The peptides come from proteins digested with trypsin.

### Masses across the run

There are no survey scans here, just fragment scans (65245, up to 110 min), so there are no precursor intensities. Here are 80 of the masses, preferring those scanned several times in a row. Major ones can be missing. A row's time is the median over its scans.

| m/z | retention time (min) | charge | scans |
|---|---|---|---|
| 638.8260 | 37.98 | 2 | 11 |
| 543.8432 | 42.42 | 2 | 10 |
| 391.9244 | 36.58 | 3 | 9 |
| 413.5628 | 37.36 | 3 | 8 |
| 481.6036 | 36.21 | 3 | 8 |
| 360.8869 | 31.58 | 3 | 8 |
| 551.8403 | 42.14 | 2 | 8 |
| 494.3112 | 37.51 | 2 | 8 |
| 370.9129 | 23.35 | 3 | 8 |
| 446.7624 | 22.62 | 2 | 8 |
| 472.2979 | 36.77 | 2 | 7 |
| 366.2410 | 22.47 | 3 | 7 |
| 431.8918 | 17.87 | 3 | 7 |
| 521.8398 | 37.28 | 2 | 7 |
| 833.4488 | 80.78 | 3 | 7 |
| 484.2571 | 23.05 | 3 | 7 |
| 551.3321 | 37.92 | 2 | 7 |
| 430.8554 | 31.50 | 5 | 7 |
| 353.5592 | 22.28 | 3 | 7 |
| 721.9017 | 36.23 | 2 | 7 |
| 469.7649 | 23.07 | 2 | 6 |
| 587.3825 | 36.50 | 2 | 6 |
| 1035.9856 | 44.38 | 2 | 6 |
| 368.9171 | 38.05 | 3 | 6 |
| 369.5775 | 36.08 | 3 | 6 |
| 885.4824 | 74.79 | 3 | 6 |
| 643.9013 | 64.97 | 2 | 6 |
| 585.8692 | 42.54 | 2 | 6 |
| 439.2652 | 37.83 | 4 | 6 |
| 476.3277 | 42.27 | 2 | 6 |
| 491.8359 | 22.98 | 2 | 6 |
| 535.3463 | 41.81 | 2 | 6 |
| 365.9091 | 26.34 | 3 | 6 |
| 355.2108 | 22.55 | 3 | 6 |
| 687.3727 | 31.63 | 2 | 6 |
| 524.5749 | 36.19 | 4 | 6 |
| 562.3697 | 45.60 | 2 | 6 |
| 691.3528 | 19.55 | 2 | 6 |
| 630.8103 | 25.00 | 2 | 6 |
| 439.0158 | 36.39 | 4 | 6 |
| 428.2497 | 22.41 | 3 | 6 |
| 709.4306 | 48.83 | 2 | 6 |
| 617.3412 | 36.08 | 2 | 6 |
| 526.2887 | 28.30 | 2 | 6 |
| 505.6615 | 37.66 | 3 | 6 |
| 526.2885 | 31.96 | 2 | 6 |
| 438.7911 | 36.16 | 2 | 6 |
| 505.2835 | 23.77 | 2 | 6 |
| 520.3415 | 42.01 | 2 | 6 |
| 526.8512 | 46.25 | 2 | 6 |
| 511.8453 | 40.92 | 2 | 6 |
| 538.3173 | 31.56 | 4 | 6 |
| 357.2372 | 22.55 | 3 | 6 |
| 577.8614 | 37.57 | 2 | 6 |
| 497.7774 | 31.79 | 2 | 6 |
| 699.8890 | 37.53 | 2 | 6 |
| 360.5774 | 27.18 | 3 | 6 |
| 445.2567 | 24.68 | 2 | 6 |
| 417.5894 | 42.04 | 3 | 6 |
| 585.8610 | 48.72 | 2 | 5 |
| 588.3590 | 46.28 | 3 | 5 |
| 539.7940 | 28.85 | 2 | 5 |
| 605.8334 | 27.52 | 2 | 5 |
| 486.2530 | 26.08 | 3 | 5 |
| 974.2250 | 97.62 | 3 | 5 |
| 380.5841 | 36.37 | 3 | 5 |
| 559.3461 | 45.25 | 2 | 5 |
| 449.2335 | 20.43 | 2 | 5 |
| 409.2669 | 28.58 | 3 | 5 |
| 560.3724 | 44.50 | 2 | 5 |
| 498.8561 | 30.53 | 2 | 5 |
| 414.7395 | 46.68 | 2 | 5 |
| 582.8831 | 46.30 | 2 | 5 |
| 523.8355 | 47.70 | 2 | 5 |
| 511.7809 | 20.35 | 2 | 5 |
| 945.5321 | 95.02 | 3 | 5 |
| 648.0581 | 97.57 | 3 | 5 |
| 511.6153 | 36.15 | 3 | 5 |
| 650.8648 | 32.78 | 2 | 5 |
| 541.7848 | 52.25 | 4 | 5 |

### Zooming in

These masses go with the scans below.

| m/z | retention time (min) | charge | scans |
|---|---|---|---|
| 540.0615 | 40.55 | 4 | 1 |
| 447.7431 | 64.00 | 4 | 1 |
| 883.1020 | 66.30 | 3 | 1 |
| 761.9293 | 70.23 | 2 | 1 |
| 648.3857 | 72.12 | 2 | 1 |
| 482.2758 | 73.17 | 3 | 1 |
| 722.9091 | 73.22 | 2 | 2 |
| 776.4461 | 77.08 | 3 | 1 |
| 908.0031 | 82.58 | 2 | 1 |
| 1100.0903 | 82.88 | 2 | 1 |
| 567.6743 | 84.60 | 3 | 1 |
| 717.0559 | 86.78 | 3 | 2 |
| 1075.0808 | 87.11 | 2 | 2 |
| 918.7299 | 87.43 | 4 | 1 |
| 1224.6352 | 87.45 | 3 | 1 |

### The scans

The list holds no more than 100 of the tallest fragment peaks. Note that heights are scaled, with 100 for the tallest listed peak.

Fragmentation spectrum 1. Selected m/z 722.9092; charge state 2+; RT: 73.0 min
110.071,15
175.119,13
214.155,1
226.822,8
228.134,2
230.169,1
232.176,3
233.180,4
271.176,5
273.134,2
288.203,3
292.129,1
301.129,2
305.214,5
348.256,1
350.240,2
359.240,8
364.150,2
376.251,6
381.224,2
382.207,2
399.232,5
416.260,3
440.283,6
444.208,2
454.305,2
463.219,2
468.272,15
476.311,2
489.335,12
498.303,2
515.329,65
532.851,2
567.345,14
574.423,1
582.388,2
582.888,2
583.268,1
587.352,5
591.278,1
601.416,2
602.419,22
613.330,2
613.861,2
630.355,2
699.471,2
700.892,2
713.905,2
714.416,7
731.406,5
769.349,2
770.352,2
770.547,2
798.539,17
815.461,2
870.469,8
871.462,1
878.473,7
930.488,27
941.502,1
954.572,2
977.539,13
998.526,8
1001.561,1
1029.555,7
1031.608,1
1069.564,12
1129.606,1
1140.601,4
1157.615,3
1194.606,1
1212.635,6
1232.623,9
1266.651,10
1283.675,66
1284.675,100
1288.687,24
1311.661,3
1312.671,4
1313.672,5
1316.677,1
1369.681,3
Matched peaks: 175.119: y1, 271.176: y2-17, 288.203: y2, 305.214: intact tag, 364.150: internal FTD, 399.232: y3-17, 416.260: y3, 440.283: a1, 444.208: internal TDVQ, 463.219: internal VFTD, 468.272: b1, 498.303: y4-17, 515.329: y4, 567.345: b2, 613.330: y5-17, 630.355: y5, 713.905: parent-18^2, 714.416: b3, 731.406: y6, 815.461: b4, 878.473: y7, 930.488: b5, 977.539: y8, 1001.561: a6, 1029.555: b6, 1157.615: b7
Top candidate: [TMTpro]-YVFTDVQLR [almost certain, 99%]

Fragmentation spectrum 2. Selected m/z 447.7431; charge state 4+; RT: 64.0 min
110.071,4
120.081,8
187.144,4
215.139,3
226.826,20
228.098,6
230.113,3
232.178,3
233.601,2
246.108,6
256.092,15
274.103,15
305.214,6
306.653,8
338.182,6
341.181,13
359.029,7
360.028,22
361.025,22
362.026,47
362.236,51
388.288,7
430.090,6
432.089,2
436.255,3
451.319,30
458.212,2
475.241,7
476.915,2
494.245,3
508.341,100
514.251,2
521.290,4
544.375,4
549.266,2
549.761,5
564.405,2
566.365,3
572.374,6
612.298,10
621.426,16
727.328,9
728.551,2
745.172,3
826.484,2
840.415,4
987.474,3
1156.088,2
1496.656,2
Matched peaks: 110.071: imm(H), 120.081: imm(F), 305.214: intact tag, 306.653: y4^2, 338.182: y2, 362.236: b1, 458.212: y3-17, 475.241: y3, 494.245: y7^2, 544.375: a3, 549.266: y8-18^2, 549.761: y8-17^2, 572.374: b3, 612.298: y4, 727.328: y5, 840.415: y6, 987.474: y7
Top candidate: [TMTpro]-GPITQFIDHHYR [almost certain, 99%]

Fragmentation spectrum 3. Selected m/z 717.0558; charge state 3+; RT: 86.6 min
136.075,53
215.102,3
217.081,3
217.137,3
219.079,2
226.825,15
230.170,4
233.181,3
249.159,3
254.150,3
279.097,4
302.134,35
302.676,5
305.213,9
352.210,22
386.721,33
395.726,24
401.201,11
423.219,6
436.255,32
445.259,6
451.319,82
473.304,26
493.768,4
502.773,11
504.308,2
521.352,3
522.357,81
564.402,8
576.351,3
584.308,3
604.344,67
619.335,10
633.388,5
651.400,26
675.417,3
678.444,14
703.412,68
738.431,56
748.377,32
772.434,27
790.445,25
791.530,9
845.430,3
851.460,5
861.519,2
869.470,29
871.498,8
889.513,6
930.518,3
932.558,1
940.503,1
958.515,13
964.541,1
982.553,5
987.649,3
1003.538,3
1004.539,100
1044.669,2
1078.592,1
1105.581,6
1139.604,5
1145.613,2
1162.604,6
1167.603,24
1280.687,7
Matched peaks: 136.075: imm(Y), 215.102: internal VD, 217.081: internal SE, 219.079: internal MS, 279.097: internal DY, 302.134: internal SVD, 305.213: intact tag, 401.201: internal VSVD, 451.319: y1, 473.304: b2, 522.357: y2, 576.351: a3, 604.344: b3, 633.388: y3-18, 651.400: y3, 675.417: a4, 703.412: b4, 738.431: y4, 772.434: b5-18, 790.445: b5, 851.460: y5-18, 861.519: a6, 869.470: y5, 871.498: b6-18, 889.513: b6, 964.541: y6-18, 982.553: y6, 1004.539: b7, 1139.604: a8, 1145.613: y7, 1167.603: b8, 1280.687: b9
Top candidate: [TMTpro]-PAMVSVDYLMSEAK[TMTpro] [almost certain, 99%]

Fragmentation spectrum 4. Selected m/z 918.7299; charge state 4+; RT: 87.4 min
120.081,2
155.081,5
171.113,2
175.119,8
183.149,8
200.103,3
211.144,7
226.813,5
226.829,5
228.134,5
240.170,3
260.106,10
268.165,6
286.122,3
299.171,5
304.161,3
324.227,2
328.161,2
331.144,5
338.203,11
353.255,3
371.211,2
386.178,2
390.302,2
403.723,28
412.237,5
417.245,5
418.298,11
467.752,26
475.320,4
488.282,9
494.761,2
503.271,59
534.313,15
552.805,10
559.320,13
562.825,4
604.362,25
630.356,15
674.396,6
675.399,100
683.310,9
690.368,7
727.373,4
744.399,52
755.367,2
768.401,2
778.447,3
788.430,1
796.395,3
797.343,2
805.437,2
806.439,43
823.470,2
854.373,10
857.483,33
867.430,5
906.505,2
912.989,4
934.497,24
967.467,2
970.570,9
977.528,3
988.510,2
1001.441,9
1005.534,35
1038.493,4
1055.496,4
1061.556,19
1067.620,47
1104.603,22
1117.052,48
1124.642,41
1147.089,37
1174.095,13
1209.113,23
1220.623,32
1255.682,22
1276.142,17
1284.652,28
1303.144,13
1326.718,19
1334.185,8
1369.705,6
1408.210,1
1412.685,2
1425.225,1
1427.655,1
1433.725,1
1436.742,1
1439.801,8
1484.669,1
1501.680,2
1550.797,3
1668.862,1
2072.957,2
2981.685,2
Matched peaks: 120.081: imm(F), 155.081: internal GP, 171.113: internal AV, 175.119: y1, 183.149: internal PL-28, 200.103: internal QA, 211.144: internal PL, 228.134: internal VQ, 260.106: internal MQ, 268.165: internal GPL, 286.122: internal MGP, 299.171: internal QAV, 304.161: y2, 324.227: internal PLI, 328.161: internal NAAA, 331.144: internal AMQ, 386.178: internal RND, 390.302: a1, 417.245: y3, 418.298: b1, 475.320: b2, 488.282: y4, 534.313: y10^2, 559.320: y5, 562.825: y11^2, 604.362: b3, 630.356: y6, 675.399: b4, 683.310: internal PAERND, 727.373: y7-17, 744.399: y7, 778.447: a5, 788.430: b5-18, 806.439: b5, 857.483: y8, 906.505: a6, 912.989: y17^2, 934.497: b6, 970.570: y9, 988.510: b7-17, 1005.534: b7, 1061.556: y20^2, 1067.620: y10, 1104.603: b8, 1117.052: b18^2, 1124.642: y11, 1147.089: y22^2, 1209.113: b20^2, 1220.623: y23^2, 1255.682: y12, 1276.142: y24-17^2, 1284.652: y24^2, 1303.144: b22^2, 1326.718: y13, 1334.185: y25^2, 1369.705: y26^2, 1408.210: b24^2, 1425.225: y27-17^2, 1433.725: y27^2, 1436.742: b11, 1439.801: y14, 1550.797: b12, 1668.862: y16
Top candidate: [TMTpro]-LGEAMQAVQFGNPAERNDIAMGPLINAAALER [almost certain, 99%]

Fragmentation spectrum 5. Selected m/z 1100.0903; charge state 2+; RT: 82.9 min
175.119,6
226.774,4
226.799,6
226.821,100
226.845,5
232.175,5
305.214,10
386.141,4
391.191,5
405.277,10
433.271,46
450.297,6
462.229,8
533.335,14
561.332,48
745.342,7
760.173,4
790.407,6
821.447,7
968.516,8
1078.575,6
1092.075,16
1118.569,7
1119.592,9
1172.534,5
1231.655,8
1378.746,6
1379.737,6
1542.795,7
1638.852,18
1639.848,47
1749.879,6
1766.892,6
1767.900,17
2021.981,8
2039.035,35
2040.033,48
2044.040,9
Matched peaks: 175.119: y1, 305.214: intact tag, 391.191: y3, 405.277: a1, 433.271: b1, 462.229: y4, 533.335: a2, 561.332: b2, 790.407: y7, 821.447: b4, 968.516: b5, 1118.569: y10, 1231.655: y11, 1378.746: y12, 1638.852: b11, 1749.879: y15-17, 1766.892: y15
Top candidate: [TMTpro]-QQPYFLNTLQTVASER [almost certain, 99%]

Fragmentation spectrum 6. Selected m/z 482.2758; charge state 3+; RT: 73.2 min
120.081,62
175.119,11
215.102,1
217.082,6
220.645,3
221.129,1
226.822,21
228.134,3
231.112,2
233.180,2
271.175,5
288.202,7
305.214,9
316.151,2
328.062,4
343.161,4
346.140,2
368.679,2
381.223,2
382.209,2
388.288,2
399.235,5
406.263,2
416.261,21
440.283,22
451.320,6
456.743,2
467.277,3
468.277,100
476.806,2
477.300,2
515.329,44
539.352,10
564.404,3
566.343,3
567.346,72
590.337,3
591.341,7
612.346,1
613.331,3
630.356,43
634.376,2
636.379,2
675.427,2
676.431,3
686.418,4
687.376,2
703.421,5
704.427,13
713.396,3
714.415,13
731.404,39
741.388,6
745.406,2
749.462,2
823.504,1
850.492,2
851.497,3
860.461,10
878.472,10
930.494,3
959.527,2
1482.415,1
Same neutral mass as scan 1, in a different charge state and at about the same time. Recurring here: scan 1's b5, y1, y2, y3, y4, y5, y6 and y7.
Matched peaks: 120.081: imm(F), 175.119: y1, 215.102: internal DV, 217.082: internal TD, 228.134: internal VQ, 271.175: y2-17, 288.202: y2, 305.214: intact tag, 316.151: internal TDV, 343.161: internal DVQ, 399.235: y3-17, 416.261: y3, 440.283: a1, 468.277: b1, 515.329: y4, 539.352: a2, 567.346: b2, 612.346: y5-18, 613.331: y5-17, 630.356: y5, 686.418: a3, 713.396: y6-18, 714.415: b3, 731.404: y6, 860.461: y7-18, 878.472: y7, 930.494: b5, 959.527: y8-18
Top candidate: [TMTpro]-YVFTDVQLR [almost certain, 99%]

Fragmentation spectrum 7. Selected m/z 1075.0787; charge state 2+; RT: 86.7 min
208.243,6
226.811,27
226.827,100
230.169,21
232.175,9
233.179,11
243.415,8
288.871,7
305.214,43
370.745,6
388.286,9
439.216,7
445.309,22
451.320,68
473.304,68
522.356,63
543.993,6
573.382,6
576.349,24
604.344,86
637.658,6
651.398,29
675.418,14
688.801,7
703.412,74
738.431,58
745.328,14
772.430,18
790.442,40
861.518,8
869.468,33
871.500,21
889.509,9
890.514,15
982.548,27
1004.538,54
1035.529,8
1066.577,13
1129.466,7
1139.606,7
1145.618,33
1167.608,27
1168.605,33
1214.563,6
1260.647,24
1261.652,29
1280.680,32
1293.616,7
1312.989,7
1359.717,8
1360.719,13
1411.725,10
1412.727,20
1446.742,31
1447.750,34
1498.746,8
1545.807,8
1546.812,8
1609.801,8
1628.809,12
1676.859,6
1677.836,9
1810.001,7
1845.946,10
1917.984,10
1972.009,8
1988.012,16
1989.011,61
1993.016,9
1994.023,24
The same neutral mass as scan 3, in a different charge state and at about the same time. The peaks in common include that scan's b9, y1, y2, y3, y4, y5, y6 and y7.
Matched peaks: 305.214: intact tag, 445.309: a2, 451.320: y1, 473.304: b2, 522.356: y2, 576.349: a3, 604.344: b3, 651.398: y3, 675.418: a4, 703.412: b4, 738.431: y4, 772.430: b5-18, 790.442: b5, 861.518: a6, 869.468: y5, 871.500: b6-18, 889.509: b6, 982.548: y6, 1004.538: b7, 1066.577: parent-17^2, 1139.606: a8, 1145.618: y7, 1167.608: b8, 1168.605: b8 13C, 1260.647: y8, 1261.652: y8 13C, 1280.680: b9, 1359.717: y9, 1360.719: y9 13C, 1411.725: b10, 1446.742: y10, 1447.750: y10 13C, 1498.746: b11, 1545.807: y11, 1546.812: y11 13C, 1609.801: b12-18, 1676.859: y12
Top candidate: [TMTpro]-PAMVSVDYLMSEAK[TMTpro] [almost certain, 99%]

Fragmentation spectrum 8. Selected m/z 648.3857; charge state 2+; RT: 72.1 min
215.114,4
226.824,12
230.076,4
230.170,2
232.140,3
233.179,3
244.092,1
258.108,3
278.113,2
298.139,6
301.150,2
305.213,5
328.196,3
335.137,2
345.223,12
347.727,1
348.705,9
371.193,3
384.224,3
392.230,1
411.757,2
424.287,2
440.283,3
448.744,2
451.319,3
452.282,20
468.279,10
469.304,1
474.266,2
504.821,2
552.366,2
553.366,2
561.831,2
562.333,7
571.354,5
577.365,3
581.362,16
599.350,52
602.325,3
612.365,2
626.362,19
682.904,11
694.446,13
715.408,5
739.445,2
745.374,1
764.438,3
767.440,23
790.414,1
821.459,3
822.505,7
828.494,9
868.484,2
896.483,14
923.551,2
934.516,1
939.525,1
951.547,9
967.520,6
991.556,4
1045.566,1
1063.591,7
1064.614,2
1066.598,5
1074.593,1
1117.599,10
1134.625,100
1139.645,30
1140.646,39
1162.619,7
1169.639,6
Matched peaks: 215.114: y2-17, 232.140: y2, 305.213: intact tag, 328.196: y3-17, 345.223: y3, 440.283: a1, 468.279: b1, 474.266: y4, 553.366: a2, 581.362: b2, 602.325: y5, 694.446: b3, 715.408: y6, 822.505: b4, 828.494: y7, 923.551: a5, 934.516: b5-17, 951.547: b5
Top candidate: [TMTpro]-YLIQELGR [almost certain, 99%]

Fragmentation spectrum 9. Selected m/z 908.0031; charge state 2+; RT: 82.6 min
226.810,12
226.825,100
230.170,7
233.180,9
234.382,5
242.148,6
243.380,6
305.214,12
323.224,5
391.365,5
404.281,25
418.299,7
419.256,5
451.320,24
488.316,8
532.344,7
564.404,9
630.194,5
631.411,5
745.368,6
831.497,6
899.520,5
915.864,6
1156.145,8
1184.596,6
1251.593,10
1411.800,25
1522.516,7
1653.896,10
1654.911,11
Matched peaks: 305.214: intact tag, 419.256: b1, 451.320: y1, 532.344: b2, 564.404: y2, 631.411: b3, 1184.596: y8, 1251.593: b9
Top candidate: [TMTpro]-NLVEMMGGDIK[TMTpro] [almost certain, 99%]

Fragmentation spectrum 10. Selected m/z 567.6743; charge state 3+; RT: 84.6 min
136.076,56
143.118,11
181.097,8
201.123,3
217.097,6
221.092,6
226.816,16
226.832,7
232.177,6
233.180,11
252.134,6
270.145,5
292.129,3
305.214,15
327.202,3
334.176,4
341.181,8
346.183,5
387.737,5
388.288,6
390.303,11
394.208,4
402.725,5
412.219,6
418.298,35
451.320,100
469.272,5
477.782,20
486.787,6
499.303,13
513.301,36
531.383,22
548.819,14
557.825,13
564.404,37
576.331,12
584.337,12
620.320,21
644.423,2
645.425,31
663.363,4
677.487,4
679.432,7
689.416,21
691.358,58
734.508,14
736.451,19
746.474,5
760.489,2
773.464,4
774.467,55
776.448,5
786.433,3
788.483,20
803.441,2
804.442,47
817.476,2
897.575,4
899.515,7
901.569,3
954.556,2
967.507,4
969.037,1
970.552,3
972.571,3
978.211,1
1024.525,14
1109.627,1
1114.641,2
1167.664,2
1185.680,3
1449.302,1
Matched peaks: 136.076: imm(Y), 305.214: intact tag, 334.176: internal LYG, 451.320: y1, 564.404: y2, 620.320: b3, 663.363: a4, 677.487: y3, 691.358: b4, 734.508: y4, 776.448: a5, 786.433: b5-18, 804.442: b5, 897.575: y5, 967.507: b6, 1024.525: b7
Top candidate: [TMTpro]-DAEALYGLLK[TMTpro] [almost certain, 99%]

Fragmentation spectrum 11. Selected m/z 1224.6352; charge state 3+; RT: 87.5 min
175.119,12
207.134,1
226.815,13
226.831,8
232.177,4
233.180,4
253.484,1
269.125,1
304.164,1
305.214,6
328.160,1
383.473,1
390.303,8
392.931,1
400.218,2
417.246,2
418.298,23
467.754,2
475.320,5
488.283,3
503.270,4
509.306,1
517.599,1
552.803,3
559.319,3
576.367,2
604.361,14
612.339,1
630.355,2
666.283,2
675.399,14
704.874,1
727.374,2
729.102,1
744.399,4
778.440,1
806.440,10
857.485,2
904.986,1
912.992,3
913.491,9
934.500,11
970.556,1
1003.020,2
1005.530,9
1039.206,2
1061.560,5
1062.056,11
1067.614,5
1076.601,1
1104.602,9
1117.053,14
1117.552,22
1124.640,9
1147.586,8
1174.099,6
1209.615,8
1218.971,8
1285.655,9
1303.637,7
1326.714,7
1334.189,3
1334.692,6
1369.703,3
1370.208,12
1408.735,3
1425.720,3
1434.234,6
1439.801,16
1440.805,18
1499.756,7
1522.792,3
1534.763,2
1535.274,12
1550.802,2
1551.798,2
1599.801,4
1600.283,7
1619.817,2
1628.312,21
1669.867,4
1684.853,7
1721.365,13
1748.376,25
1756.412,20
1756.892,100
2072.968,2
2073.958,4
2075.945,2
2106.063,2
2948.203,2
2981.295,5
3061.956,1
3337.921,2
The same neutral mass as scan 4, at another charge and at about the same time. Shared peaks include scan 4's y10, y11, y13, y14, y17^2, y20^2, y25^2 and y26^2.
Matched peaks: 175.119: y1, 269.125: internal GNP, 304.164: y2, 305.214: intact tag, 328.160: internal NAAA, 390.303: a1, 400.218: y3-17, 417.246: y3, 418.298: b1, 475.320: b2, 488.283: y4, 509.306: internal PLINA, 559.319: y5, 576.367: a3, 604.361: b3, 612.339: y6-18, 630.355: y6, 675.399: b4, 727.374: y7-17, 744.399: y7, 778.440: a5, 806.440: b5, 857.485: y8, 912.992: y17^2, 934.500: b6, 970.556: y9, 1005.530: b7, 1061.560: y20^2, 1062.056: y20^2 13C, 1067.614: y10, 1076.601: a8, 1104.602: b8, 1117.053: b18^2, 1117.552: b18^2 13C, 1124.640: y11, 1218.971: parent-17^3, 1326.714: y13, 1334.189: y25^2, 1334.692: y25^2 13C, 1369.703: y26^2, 1439.801: y14, 1440.805: y14 13C, 1522.792: a12, 1534.763: y29^2, 1550.802: b12, 1551.798: b12 13C, 1619.817: b29-17^2, 1628.312: b29^2, 1684.853: b30^2
Top candidate: [TMTpro]-LGEAMQAVQFGNPAERNDIAMGPLINAAALER [almost certain, 99%]

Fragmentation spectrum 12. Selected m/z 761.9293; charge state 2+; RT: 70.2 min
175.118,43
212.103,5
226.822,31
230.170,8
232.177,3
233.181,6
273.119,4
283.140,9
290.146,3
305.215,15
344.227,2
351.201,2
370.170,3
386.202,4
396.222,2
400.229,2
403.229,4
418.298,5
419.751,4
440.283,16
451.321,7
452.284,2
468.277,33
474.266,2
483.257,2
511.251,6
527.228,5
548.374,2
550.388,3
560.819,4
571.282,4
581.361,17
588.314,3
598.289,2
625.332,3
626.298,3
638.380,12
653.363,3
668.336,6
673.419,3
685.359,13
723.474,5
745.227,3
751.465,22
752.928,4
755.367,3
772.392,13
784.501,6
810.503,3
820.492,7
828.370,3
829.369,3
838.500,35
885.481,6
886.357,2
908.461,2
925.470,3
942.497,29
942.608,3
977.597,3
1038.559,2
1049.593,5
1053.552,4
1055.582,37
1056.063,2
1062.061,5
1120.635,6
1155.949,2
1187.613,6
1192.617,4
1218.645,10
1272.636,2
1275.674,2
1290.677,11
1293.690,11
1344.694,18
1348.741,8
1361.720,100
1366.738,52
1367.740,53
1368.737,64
Matched peaks: 175.118: y1, 273.119: y2-17, 283.140: internal PNA, 290.146: y2, 305.215: intact tag, 370.170: internal SPNA, 386.202: y3-17, 396.222: internal PNAL, 403.229: y3, 440.283: a1, 468.277: b1, 474.266: y4, 511.251: internal PNALD, 571.282: y5-17, 581.361: b2, 588.314: y5, 638.380: b3, 668.336: y6-17, 685.359: y6, 723.474: a4, 751.465: b4, 752.928: parent-18^2, 755.367: y7-17, 772.392: y7, 810.503: a5, 820.492: b5-18, 838.500: b5, 885.481: y8, 925.470: y9-17, 942.497: y9, 1038.559: y10-17, 1049.593: b7, 1055.582: y10, 1120.635: b8, 1348.741: b10
Top candidate: [TMTpro]-YLGLSPNALDR [almost certain, 99%]

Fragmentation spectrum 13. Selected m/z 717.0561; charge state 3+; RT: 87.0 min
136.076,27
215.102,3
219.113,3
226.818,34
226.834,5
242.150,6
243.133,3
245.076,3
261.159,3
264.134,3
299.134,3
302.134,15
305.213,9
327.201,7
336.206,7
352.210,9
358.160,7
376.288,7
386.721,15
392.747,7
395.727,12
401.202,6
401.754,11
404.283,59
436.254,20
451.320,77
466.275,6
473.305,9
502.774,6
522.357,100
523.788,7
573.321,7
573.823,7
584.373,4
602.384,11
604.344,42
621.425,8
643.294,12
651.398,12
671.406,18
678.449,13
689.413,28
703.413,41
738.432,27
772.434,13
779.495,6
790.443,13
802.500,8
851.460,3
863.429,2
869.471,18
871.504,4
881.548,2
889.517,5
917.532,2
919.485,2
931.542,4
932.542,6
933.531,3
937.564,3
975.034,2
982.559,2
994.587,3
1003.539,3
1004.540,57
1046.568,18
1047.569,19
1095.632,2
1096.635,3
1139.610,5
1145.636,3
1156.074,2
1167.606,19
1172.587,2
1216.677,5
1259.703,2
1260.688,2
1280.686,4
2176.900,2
Same precursor as scan 3 and at about the same time. Recurring here: scan 3's b8, b9, y1, y2, y3, y4, y5 and y6.
Matched peaks: 136.076: imm(Y), 215.102: internal VD, 302.134: internal SVD, 305.213: intact tag, 401.202: internal VSVD, 451.320: y1, 473.305: b2, 522.357: y2, 604.344: b3, 651.398: y3, 703.413: b4, 738.432: y4, 772.434: b5-18, 790.443: b5, 851.460: y5-18, 869.471: y5, 871.504: b6-18, 889.517: b6, 982.559: y6, 1004.540: b7, 1139.610: a8, 1167.606: b8, 1280.686: b9
Top candidate: [TMTpro]-PAMVSVDYLMSEAK[TMTpro] [almost certain, 99%]

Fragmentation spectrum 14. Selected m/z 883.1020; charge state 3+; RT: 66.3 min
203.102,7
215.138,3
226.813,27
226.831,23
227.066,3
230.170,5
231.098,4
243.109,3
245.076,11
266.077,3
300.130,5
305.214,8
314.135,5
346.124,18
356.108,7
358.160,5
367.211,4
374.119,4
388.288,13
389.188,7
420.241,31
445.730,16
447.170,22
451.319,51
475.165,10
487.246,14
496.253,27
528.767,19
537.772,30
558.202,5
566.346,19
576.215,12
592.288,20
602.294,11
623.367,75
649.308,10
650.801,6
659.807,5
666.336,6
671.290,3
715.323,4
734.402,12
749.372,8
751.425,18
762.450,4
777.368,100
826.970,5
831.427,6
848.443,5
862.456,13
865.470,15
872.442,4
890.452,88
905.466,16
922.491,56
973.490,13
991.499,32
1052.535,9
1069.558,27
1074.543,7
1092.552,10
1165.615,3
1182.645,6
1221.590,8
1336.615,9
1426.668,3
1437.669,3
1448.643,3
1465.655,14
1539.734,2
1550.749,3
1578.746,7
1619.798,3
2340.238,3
Matched peaks: 203.102: internal TT, 215.138: internal IT, 227.066: internal ED-18, 231.098: internal TE, 243.109: internal NQ, 245.076: internal ED, 300.130: internal GNQ, 305.214: intact tag, 346.124: internal TED, 356.108: internal EDE-18, 358.160: internal DEL, 367.211: y4-18^2, 374.119: internal EDE, 420.241: b1, 447.170: internal TTED, 451.319: y1, 475.165: internal TEDE, 566.346: y2, 592.288: b3, 623.367: y3, 649.308: b4, 734.402: y4-17, 749.372: a5, 751.425: y4, 777.368: b5, 848.443: y5-17, 862.456: a6, 865.470: y5, 872.442: b6-18, 890.452: b6, 905.466: y6-17, 922.491: y6, 973.490: b7-18, 991.499: b7, 1052.535: y7-17, 1069.558: y7, 1074.543: b8-18, 1092.552: b8, 1165.615: y8-17, 1182.645: y8, 1221.590: b9, 1336.615: b10, 1437.669: a11, 1448.643: b11-17, 1465.655: b11, 1550.749: a12, 1578.746: b12
Top candidate: [TMTpro]-N[Deamidated]GDGQITTEDELFGNQGDK[TMTpro] [almost certain, 99%]

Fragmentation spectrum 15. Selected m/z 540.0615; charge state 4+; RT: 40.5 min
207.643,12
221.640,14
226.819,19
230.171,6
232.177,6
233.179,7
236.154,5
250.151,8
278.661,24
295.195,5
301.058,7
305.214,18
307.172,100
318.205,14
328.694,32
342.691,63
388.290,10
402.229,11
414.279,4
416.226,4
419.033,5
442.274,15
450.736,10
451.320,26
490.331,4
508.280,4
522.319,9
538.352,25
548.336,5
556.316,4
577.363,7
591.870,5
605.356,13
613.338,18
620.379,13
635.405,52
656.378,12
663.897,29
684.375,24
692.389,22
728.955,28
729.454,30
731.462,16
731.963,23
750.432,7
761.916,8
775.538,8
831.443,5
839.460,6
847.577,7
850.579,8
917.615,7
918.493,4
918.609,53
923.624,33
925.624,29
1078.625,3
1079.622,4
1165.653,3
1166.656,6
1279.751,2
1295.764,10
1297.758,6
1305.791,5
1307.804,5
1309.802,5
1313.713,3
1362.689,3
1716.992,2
Matched peaks: 221.640: b1^2, 250.151: b2^2, 278.661: b3^2, 305.214: intact tag, 307.172: b4^2, 318.205: y3^2, 342.691: b5^2, 414.279: a1, 416.226: b6^2, 442.274: b1, 450.736: b7-18^2, 451.320: y1, 490.331: internal GK[TMTpro], 508.280: b10^3, 538.352: y2, 548.336: internal K[TMTpro]D, 556.316: b3, 577.363: internal SGK[TMTpro], 591.870: y5^2, 605.356: internal GK[TMTpro]D, 613.338: b4, 620.379: y6^2, 635.405: y3, 656.378: a5, 663.897: y7^2, 684.375: b5, 692.389: internal SGK[TMTpro]D, 750.432: y4, 761.916: b10^2, 831.443: b6
Top candidate: [TMTpro]-HGGGAFSGK[TMTpro]DPSK[TMTpro] [almost certain, 99%]

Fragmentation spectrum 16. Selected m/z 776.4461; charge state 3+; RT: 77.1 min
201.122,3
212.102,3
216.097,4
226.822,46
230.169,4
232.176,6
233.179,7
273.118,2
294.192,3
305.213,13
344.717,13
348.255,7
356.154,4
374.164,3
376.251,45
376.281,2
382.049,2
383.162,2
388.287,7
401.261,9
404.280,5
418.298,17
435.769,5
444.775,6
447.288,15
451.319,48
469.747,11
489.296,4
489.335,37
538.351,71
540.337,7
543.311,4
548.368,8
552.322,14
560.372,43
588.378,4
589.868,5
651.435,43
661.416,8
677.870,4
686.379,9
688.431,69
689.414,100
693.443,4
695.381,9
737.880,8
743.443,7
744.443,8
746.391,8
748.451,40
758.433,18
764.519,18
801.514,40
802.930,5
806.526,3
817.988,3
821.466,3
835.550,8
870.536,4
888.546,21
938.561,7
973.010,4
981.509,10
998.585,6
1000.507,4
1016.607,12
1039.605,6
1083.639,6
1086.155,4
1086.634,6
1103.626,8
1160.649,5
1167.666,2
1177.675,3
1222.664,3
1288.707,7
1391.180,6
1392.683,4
Matched peaks: 201.122: internal IS, 216.097: internal SQ, 273.118: internal QSG, 305.213: intact tag, 348.255: a1, 374.164: internal SGQT, 376.251: b1, 447.288: b2, 451.319: y1, 538.351: y2, 560.372: b3, 651.435: y3, 688.431: b4, 764.519: y4, 801.514: b5, 835.550: y5, 870.536: b6-18, 888.546: b6, 938.561: y6, 998.585: b7-18, 1016.607: b7, 1039.605: y7, 1160.649: b9, 1167.666: y8, 1288.707: b10
Top candidate: [TMTpro]-AALQISQSGQTCALLSK[TMTpro] [almost certain, 99%]

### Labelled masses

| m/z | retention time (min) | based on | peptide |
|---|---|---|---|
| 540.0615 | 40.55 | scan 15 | [TMTpro]-HGGGAFSGK[TMTpro]DPSK[TMTpro] |
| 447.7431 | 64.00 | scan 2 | [TMTpro]-GPITQFIDHHYR |
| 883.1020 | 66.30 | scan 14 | [TMTpro]-N[Deamidated]GDGQITTEDELFGNQGDK[TMTpro] |
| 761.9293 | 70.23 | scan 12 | [TMTpro]-YLGLSPNALDR |
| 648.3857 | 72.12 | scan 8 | [TMTpro]-YLIQELGR |
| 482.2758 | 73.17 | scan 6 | [TMTpro]-YVFTDVQLR |
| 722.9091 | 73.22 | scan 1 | [TMTpro]-YVFTDVQLR |
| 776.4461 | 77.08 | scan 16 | [TMTpro]-AALQISQSGQTCALLSK[TMTpro] |
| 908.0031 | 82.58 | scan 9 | [TMTpro]-NLVEMMGGDIK[TMTpro] |
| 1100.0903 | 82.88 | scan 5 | [TMTpro]-QQPYFLNTLQTVASER |
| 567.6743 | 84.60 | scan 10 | [TMTpro]-DAEALYGLLK[TMTpro] |
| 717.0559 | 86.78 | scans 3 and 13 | [TMTpro]-PAMVSVDYLMSEAK[TMTpro] |
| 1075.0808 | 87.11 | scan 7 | [TMTpro]-PAMVSVDYLMSEAK[TMTpro] |
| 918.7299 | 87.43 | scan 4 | [TMTpro]-LGEAMQAVQFGNPAERNDIAMGPLINAAALER |
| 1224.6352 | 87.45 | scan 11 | [TMTpro]-LGEAMQAVQFGNPAERNDIAMGPLINAAALER |